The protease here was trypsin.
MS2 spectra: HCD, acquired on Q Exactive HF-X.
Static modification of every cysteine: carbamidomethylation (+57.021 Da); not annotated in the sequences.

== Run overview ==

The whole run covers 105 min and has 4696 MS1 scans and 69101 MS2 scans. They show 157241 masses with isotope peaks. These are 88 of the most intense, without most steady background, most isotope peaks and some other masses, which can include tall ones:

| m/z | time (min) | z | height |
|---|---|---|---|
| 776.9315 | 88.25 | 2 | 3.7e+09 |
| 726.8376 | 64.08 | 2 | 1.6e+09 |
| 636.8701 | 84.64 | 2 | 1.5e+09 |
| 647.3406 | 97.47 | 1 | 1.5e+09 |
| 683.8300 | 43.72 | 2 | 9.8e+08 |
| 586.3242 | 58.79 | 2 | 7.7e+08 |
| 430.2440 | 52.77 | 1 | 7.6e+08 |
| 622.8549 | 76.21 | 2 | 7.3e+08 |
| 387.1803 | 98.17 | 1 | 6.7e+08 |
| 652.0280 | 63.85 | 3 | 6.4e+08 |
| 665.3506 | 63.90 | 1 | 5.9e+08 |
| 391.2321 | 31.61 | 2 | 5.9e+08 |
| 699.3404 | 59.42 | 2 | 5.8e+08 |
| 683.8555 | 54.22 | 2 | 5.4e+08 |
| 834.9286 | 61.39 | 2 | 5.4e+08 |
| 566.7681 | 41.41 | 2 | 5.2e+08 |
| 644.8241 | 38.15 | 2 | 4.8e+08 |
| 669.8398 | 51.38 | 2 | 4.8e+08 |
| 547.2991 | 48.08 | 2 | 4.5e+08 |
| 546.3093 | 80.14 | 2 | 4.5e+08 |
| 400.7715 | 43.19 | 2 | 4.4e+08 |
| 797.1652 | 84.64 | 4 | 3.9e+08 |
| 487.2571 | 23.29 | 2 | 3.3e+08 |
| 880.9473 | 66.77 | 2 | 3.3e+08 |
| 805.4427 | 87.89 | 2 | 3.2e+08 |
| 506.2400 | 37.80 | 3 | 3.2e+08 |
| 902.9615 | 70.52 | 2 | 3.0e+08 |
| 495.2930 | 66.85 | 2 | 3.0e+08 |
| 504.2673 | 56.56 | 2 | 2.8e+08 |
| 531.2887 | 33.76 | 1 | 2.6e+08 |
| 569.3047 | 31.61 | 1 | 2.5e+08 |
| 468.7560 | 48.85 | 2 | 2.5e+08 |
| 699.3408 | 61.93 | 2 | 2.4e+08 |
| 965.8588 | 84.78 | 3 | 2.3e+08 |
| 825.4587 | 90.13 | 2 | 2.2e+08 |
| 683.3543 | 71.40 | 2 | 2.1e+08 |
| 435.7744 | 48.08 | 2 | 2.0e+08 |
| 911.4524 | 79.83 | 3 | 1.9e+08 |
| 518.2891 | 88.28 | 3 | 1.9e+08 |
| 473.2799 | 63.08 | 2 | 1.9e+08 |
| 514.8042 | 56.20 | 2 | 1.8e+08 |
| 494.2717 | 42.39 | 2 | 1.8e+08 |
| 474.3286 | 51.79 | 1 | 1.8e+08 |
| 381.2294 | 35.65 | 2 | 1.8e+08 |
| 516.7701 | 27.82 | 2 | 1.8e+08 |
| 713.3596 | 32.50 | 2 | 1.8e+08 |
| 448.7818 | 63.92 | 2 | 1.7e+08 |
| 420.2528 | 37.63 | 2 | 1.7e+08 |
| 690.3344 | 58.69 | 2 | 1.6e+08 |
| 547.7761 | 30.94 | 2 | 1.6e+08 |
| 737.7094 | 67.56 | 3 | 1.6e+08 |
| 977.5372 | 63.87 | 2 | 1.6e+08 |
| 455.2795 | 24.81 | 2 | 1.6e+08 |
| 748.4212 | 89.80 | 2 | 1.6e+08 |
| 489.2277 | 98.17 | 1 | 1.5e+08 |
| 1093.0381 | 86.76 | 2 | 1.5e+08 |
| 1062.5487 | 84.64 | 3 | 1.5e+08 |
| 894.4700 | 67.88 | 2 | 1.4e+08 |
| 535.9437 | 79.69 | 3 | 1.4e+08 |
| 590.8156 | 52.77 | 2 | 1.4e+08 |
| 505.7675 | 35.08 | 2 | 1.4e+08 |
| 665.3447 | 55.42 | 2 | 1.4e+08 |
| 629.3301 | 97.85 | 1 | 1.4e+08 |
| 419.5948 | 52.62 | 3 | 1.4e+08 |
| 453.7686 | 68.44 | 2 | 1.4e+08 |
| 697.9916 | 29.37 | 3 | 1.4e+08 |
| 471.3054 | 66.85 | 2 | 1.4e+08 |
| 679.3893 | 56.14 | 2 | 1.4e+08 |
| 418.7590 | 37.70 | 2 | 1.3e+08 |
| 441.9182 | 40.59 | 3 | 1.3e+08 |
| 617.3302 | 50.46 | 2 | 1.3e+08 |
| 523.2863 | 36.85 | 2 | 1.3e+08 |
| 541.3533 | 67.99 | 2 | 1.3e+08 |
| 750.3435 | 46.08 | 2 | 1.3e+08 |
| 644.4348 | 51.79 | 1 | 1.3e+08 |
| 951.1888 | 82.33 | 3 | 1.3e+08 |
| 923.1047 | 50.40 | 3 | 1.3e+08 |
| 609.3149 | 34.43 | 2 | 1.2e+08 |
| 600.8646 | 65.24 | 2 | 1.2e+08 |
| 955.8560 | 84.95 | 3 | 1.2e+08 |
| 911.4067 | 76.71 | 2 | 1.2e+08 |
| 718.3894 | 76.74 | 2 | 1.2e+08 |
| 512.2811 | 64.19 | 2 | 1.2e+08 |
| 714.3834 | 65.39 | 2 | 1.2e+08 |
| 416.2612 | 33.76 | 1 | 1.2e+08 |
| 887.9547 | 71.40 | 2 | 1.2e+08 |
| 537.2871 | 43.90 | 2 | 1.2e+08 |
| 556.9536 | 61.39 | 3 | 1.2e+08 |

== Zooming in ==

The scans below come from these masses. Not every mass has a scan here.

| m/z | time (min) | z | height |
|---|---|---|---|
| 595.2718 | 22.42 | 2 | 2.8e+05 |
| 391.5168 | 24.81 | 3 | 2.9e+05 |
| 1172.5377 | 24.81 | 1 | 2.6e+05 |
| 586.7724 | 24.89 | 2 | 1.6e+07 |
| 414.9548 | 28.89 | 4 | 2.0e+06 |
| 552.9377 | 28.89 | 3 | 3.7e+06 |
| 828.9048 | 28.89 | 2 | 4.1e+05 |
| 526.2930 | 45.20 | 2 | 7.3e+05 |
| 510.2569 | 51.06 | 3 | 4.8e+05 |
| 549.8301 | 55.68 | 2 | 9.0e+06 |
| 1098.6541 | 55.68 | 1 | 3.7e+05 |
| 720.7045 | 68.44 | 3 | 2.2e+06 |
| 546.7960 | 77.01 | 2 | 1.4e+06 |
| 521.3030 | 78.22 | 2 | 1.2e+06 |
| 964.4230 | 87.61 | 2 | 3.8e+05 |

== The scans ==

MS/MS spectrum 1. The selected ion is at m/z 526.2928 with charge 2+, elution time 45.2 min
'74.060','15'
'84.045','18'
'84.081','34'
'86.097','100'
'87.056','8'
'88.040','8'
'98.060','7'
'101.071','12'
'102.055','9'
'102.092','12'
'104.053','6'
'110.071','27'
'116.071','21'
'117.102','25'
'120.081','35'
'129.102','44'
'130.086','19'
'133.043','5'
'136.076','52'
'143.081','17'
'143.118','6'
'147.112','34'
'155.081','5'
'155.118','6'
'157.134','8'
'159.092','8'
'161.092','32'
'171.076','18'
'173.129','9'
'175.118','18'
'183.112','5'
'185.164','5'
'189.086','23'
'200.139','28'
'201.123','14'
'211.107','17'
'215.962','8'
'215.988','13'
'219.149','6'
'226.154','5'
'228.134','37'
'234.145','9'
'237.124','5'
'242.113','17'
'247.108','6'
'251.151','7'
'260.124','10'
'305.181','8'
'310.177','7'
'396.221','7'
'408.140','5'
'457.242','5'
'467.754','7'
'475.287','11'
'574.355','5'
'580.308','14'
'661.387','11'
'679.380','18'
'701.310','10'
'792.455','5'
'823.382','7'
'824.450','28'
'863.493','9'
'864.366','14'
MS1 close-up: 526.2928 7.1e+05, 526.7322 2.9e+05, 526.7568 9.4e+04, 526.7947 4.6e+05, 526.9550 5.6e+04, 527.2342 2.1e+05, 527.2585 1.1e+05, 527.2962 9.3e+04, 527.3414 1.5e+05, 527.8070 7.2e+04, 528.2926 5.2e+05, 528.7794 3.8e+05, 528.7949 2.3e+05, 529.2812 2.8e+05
Fragment ions: a1 74.06, Imm-Q-NH3 84.05, Imm-K-NH3 84.08, Imm-L/I 86.10, Imm-Q 101.07, Imm-F 120.08, y1-H2O 129.10, y1-NH3 130.09, y1 147.11, a2 161.09, b2-H2O 171.08, b2 189.09, y2-H2O 200.14, y2-NH3 201.12, b3-H2O 242.11, b3 260.12, y3 305.18, y5 580.31, y6 679.38, y7 792.46, y8 863.49
Top candidate: TSAIVFQSAK
Conf.: almost certain, 99%

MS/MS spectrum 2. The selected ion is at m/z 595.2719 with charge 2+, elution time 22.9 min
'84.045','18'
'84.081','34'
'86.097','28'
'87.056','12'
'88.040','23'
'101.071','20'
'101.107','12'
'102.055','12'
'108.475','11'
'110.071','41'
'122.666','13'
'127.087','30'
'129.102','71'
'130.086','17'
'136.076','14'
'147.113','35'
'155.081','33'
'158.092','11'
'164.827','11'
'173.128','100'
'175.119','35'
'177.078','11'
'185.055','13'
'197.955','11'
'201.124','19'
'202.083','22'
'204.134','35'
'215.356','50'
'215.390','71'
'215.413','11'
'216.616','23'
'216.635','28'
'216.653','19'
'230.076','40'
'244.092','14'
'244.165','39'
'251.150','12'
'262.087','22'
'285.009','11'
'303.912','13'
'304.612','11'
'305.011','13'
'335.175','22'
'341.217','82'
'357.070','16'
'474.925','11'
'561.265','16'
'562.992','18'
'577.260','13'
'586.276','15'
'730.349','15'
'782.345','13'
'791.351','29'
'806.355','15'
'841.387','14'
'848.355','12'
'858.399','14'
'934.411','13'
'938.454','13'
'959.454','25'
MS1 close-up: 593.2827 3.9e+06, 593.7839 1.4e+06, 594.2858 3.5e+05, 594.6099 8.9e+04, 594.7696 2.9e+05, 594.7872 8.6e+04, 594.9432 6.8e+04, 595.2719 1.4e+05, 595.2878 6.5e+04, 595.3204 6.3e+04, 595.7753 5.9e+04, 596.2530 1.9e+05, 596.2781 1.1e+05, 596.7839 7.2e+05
Fragment ions: Imm-Q-NH3 84.05, Imm-K-NH3 84.08, a1 87.06, Imm-D 88.04, Imm-Q 101.07, Imm-K 101.11, y1-H2O 129.10, y1-NH3 130.09, y1 147.11, a2 202.08, b2 230.08, y2 244.17, y3 341.22, y6 730.35, y7-NH3 841.39, y7 858.40, y8 959.45
Top candidate: NDTQQM[+15.9949]NPPK as its M+1 isotope
Conf.: almost certain, 99%

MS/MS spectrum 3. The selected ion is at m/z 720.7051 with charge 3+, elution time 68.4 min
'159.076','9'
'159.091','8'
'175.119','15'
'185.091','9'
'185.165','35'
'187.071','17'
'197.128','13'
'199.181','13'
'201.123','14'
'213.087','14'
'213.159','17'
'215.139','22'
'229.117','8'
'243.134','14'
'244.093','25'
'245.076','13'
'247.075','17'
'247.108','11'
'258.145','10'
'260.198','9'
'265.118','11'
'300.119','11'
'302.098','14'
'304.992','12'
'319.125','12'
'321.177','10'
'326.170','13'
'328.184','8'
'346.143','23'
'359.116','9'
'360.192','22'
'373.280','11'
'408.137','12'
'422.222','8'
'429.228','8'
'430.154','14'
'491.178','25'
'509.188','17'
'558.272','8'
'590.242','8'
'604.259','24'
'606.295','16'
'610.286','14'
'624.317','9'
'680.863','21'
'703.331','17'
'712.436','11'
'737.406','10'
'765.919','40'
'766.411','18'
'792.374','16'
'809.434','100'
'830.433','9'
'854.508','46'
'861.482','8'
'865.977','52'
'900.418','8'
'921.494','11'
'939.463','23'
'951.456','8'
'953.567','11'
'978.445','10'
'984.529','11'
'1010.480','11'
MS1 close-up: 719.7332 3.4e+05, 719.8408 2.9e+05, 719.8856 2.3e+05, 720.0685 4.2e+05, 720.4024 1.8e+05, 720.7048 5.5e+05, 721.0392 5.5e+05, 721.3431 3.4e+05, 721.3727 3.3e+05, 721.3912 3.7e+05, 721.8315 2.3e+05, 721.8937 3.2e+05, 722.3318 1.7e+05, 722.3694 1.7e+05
Fragment ions: a2 159.08, b2 187.07, internal LSG 258.15, b3 302.10, y3 321.18, internal DDQ 359.12, y4 422.22, b4 430.15, y6 610.29, y12++ 624.32, y13++ 680.86, y14++ 737.41, y15++ 765.92, y16++ 809.43, y17++ 865.98, y18-NH3++ 921.49, y10 978.45
Top candidate: ADDQLSGIIIRPVGDGMTSSK
Conf.: almost certain, 99%

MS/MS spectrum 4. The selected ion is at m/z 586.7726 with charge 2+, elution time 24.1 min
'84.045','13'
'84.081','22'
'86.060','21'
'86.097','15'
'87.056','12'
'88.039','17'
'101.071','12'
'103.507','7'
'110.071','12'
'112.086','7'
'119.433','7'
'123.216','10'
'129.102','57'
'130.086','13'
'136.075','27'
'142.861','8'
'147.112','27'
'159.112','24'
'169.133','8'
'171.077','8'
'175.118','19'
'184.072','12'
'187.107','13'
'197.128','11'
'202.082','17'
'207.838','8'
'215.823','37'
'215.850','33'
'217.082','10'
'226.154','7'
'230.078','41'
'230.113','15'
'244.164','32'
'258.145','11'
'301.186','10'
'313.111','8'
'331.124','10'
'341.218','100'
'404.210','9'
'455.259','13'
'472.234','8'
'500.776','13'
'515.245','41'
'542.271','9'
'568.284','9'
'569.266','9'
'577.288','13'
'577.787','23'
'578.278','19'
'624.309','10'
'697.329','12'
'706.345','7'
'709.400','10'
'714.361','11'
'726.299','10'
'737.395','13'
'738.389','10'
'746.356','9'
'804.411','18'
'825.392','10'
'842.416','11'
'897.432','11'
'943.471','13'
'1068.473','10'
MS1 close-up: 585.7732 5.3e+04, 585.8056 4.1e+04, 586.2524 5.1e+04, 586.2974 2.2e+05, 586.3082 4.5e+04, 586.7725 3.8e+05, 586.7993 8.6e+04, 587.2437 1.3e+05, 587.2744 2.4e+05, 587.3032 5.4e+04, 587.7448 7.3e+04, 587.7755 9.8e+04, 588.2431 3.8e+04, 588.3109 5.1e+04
Fragment ions: Imm-Q-NH3 84.05, Imm-K-NH3 84.08, a1 87.06, Imm-D 88.04, Imm-Q 101.07, y1-H2O 129.10, y1-NH3 130.09, y1 147.11, a2 202.08, y2-H2O 226.15, b2 230.08, y2 244.16, b3-H2O 313.11, b3 331.12, y3 341.22, y4 455.26, y8++ 472.23, y5-NH3 569.27, y6-NH3 697.33, y6 714.36, y7-NH3 825.39, y7 842.42, y8 943.47
Top candidate: NDTQQMNPPK
Conf.: almost certain, 99%

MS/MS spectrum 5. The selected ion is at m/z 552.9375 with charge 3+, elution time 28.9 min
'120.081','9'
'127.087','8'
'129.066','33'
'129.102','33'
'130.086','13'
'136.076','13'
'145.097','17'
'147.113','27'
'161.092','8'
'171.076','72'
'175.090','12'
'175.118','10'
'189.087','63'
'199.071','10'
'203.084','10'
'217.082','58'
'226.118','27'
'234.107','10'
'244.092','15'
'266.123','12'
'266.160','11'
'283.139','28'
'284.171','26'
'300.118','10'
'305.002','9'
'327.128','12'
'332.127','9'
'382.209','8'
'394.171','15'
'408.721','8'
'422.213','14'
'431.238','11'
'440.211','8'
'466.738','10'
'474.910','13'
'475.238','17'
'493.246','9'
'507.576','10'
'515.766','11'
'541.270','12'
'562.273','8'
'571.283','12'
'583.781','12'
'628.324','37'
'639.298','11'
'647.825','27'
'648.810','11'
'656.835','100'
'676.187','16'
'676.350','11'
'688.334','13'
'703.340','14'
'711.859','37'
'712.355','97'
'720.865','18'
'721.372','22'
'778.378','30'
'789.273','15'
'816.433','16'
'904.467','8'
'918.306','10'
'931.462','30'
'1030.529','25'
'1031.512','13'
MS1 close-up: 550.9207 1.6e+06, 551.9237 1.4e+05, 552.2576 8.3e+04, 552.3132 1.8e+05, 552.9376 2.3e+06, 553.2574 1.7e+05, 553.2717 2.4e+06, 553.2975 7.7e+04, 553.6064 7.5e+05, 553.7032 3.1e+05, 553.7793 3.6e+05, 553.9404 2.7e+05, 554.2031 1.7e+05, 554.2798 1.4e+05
Fragment ions: Imm-F 120.08, y1-H2O 129.10, y1-NH3 130.09, y1 147.11, a2 189.09, b2-H2O 199.07, b2 217.08, internal PQ 226.12, internal DQ 244.09, y2-H2O 266.16, internal QGP 283.14, y2 284.17, b3-H2O 327.13, internal GPQV 382.21, y6++ 408.72, y3 431.24, internal PQVD 440.21, y8++ 515.77, y9-NH3++ 571.28, y10++ 628.32, y11-H2O++ 647.83, y11++ 656.84, y5 688.33, y12-H2O++ 711.86, y12-NH3++ 712.36, y12++ 720.87, y12++ isotope 721.37, y13++ 778.38, y6 816.43, y7 931.46, y8 1030.53
Top candidate: TDQGPQVDKEQFHK
Conf.: almost certain, 99%

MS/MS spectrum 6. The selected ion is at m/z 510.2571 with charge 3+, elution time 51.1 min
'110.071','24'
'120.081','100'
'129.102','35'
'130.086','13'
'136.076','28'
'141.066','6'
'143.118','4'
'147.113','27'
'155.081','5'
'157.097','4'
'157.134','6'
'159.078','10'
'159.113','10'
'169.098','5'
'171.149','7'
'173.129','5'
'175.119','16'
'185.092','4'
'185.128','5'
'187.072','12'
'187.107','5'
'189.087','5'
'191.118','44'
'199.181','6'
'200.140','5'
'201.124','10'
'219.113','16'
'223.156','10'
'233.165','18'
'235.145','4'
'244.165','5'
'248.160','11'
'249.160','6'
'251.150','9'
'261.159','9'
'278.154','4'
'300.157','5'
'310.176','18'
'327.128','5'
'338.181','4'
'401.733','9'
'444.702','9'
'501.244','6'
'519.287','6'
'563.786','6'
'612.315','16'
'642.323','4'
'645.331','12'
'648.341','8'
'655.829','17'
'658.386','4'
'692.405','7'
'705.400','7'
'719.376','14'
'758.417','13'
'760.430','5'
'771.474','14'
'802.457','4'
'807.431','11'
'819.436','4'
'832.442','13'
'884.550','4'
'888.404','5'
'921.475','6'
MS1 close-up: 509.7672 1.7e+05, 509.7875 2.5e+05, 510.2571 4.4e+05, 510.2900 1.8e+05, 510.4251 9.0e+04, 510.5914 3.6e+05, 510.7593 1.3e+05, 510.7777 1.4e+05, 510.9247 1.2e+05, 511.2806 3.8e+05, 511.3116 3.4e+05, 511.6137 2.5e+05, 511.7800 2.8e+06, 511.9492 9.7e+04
Fragment ions: Imm-H 110.07, Imm-F 120.08, y1-H2O 129.10, y1-NH3 130.09, Imm-Y 136.08, y1 147.11, internal SP-CO 157.10, internal TV-CO 173.13, internal SP 185.09, a2 191.12, internal TV 201.12, b2 219.11, internal HI-CO 223.16, internal HI 251.15, a3 278.15, y2 310.18, internal PND 327.13, internal HTV 338.18, y9++ 563.79, y10++ 612.32, y11++ 655.83, y6 760.43
Top candidate: AFSPNDHTVHIYK
Conf.: almost certain, 99%

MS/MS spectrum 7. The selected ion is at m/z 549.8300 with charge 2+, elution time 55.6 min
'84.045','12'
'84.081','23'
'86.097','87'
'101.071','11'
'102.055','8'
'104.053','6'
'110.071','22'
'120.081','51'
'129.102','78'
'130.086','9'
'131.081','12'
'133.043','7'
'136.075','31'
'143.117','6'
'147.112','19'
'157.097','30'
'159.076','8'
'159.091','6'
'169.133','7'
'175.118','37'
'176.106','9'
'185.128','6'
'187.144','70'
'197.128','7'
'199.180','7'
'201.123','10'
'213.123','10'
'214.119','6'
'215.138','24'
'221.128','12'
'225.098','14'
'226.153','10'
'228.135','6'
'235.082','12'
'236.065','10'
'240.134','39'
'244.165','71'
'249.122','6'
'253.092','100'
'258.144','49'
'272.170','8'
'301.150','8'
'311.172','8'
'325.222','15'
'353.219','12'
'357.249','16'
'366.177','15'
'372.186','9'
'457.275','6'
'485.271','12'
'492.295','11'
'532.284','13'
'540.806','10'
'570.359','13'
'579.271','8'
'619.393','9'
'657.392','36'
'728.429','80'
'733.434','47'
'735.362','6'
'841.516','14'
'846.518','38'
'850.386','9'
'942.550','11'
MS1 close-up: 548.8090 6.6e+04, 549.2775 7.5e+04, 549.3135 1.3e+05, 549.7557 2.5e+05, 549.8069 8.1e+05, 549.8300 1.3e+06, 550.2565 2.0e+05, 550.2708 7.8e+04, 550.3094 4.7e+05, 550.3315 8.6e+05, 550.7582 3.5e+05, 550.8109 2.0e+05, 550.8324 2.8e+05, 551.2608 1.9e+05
Fragment ions: Imm-K-NH3 84.08, Imm-L/I 86.10, a2 129.10, y1-NH3 130.09, internal AS-CO 131.08, y1 147.11, b2 157.10, internal AS 159.08, internal IA 185.13, internal TI-CO 187.14, internal TI-H2O 197.13, internal VT 201.12, internal GGV 214.12, internal TI 215.14, y2-H2O 226.15, b3-H2O 240.13, y2 244.17, b3 258.14, internal SGGV 301.15, b4-H2O 353.22, y3 357.25, y6 570.36, y7 657.39, y8 728.43, y9 841.52
Top candidate: GVTIASGGVLPK
Conf.: almost certain, 99%

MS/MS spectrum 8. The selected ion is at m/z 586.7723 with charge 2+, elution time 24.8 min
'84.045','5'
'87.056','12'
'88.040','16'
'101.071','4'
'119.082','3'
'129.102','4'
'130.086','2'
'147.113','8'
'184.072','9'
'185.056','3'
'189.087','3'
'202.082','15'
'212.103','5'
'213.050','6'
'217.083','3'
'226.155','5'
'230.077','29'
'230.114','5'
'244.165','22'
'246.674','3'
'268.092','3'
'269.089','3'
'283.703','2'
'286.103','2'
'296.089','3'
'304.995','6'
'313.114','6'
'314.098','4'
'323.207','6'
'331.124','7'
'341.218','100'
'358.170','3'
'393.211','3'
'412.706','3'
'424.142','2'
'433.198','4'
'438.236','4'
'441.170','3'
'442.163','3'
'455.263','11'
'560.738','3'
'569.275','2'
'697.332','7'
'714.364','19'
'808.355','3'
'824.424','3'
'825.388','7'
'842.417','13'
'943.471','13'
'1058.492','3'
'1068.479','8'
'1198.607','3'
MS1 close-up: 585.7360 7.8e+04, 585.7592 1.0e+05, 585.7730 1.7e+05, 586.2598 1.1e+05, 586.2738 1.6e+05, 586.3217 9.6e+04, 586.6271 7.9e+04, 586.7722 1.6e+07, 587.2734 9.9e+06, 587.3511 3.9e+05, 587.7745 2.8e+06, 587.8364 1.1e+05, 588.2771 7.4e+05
Same precursor as scan 4. Recurring here: that scan's b3, y1, y2, y3, y4, y6, y7 and y8.
Fragment ions: Imm-Q-NH3 84.05, a1 87.06, Imm-D 88.04, Imm-Q 101.07, y1-H2O 129.10, y1-NH3 130.09, y1 147.11, internal DT-CO 189.09, a2 202.08, internal NP 212.10, b2-NH3 213.05, internal DT 217.08, y2-H2O 226.16, b2 230.08, internal TQ 230.11, y2 244.17, b3-H2O 313.11, b3-NH3 314.10, y3-H2O 323.21, b3 331.12, y3 341.22, internal TQQ 358.17, y4-NH3 438.24, b4-H2O 441.17, y4 455.26, y5-NH3 569.28, y6-NH3 697.33, y6 714.36, y7-NH3 825.39, y7 842.42, y8 943.47, y9 1058.49
Top candidate: NDTQQMNPPK
Conf.: almost certain, 99%

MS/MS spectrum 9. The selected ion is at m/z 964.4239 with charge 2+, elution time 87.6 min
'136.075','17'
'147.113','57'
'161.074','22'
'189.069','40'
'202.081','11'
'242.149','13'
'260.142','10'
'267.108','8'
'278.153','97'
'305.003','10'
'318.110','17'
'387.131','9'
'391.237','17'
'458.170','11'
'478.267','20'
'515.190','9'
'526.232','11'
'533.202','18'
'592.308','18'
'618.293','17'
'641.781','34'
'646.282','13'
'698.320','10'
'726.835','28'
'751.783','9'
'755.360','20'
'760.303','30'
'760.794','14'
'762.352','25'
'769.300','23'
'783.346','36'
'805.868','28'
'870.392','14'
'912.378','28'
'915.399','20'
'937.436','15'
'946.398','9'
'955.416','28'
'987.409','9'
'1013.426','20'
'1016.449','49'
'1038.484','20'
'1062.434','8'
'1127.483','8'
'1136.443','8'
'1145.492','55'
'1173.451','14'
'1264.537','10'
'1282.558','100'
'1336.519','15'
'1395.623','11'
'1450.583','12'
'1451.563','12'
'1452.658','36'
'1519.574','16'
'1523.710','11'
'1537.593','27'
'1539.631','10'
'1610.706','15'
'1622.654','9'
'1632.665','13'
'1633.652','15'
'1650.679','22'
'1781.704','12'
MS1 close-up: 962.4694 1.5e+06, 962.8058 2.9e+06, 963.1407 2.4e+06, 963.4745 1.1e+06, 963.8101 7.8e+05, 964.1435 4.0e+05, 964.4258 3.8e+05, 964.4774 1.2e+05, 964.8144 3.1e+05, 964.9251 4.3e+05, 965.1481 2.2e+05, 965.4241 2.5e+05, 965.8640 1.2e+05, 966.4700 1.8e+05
Fragment ions: Imm-Y 136.08, y1 147.11, a2 161.07, b2 189.07, internal NS 202.08, internal AGI 242.15, y2-H2O 260.14, internal HE 267.11, y2 278.15, b3 318.11, b4-H2O 387.13, y3 391.24, b5-H2O 458.17, y4 478.27, b6-H2O 515.19, b6 533.20, y5 592.31, y10++ 641.78, b7 646.28, y11++ 698.32, y12++ 726.84, b14-H2O++ 760.30, b14-NH3++ 760.79, y13++ 762.35, b14++ 769.30, b8 783.35, y14++ 805.87, y15++ 870.39, b9 912.38, y7 915.40, precursor-H2O++ 955.42, b10 1013.43, y8 1016.45, y9-H2O 1127.48, y9 1145.49, b11 1173.45, y10-H2O 1264.54, y10 1282.56, b12 1336.52, y11 1395.62, b13 1450.58, y12 1452.66, b14-H2O 1519.57, y13 1523.71, b14 1537.59, y14 1610.71, b15-H2O 1632.67, b15-NH3 1633.65, b15 1650.68, b16 1781.70
Top candidate: GMESAGIHETCYNSIMK
Conf.: almost certain, 99%

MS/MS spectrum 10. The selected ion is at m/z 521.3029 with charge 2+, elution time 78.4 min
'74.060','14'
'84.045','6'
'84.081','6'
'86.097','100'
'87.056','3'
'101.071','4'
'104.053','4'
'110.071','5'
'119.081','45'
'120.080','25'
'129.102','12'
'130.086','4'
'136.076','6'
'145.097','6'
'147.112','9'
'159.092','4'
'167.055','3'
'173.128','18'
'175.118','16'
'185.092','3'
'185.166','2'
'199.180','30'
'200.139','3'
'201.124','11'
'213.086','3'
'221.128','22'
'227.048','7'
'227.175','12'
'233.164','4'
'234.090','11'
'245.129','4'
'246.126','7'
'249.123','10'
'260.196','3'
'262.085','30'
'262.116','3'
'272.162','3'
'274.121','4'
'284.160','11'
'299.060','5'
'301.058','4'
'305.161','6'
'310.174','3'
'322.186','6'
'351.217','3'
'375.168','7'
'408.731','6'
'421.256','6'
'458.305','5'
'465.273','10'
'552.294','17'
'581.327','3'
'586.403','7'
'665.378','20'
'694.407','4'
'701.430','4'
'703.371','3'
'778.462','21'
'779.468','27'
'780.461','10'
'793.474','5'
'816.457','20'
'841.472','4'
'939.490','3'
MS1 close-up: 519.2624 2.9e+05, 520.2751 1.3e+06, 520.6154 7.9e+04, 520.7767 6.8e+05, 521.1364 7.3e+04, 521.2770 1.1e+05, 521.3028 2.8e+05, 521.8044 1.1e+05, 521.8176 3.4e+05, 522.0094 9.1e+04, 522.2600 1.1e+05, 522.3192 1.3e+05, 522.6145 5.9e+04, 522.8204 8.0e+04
Fragment ions: a1 74.06, Imm-K-NH3 84.08, Imm-L/I 86.10, Imm-F 120.08, y1-H2O 129.10, y1-NH3 130.09, y1 147.11, a2 221.13, b2 249.12, y5 581.33, y6 694.41, y7 793.47
Top candidate: TFVILSFSK
Conf.: almost certain, 99%
Looks chimeric with: TCLLMVFR (2+), giving y1 175.12, b2 262.09, y2 322.19, b3 375.17, y3 421.26, y4 552.29, y5 665.38, y6 778.46

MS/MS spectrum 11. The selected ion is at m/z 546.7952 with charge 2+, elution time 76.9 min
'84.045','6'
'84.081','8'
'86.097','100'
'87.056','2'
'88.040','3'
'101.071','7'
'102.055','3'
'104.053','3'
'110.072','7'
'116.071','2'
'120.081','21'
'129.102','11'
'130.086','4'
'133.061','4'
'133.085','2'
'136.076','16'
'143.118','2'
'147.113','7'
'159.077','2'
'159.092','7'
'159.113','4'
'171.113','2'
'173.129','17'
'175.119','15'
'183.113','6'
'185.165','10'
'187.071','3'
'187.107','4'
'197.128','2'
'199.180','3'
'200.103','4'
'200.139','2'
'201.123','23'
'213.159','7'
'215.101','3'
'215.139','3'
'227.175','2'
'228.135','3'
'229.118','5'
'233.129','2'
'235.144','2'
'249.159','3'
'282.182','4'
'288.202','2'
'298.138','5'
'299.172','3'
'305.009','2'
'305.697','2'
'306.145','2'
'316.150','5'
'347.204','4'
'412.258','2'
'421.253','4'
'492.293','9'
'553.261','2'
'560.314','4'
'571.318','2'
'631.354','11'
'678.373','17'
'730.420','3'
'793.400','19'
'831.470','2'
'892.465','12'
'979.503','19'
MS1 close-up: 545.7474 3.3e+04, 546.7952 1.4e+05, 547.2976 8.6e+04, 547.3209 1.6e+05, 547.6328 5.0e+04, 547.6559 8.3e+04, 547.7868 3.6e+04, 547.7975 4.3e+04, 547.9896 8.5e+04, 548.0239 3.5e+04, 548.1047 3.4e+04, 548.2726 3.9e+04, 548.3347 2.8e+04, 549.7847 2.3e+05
Fragment ions: Imm-L/I 86.10, Imm-D 88.04, Imm-F 120.08, Imm-W 159.09, internal SV-CO 159.11, a2 173.13, y1 175.12, b2-H2O 183.11, internal SV 187.11, b2 201.12, internal VD 215.10, b3-H2O 282.18, y3 421.25, y4 492.29, y5 678.37, y6 793.40, y7 892.47, y8 979.50
Top candidate: ISVDWAFVR
Conf.: almost certain, 99%

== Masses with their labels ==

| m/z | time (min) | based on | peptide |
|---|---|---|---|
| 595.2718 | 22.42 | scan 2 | NDTQQM[+15.9949]NPPK as its M+1 isotope |
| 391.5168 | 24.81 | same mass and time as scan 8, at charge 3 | NDTQQMNPPK |
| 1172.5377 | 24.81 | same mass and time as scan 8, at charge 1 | NDTQQMNPPK |
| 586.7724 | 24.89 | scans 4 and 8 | NDTQQMNPPK |
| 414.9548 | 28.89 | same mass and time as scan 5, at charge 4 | TDQGPQVDKEQFHK |
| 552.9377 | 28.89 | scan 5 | TDQGPQVDKEQFHK |
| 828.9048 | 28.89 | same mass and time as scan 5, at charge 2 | TDQGPQVDKEQFHK |
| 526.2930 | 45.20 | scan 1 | TSAIVFQSAK |
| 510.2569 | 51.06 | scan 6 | AFSPNDHTVHIYK |
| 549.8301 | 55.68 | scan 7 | GVTIASGGVLPK |
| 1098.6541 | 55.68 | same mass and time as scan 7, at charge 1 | GVTIASGGVLPK |
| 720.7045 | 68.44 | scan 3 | ADDQLSGIIIRPVGDGMTSSK |
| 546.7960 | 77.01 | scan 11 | ISVDWAFVR |
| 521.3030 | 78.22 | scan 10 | TFVILSFSK |
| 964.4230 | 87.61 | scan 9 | GMESAGIHETCYNSIMK |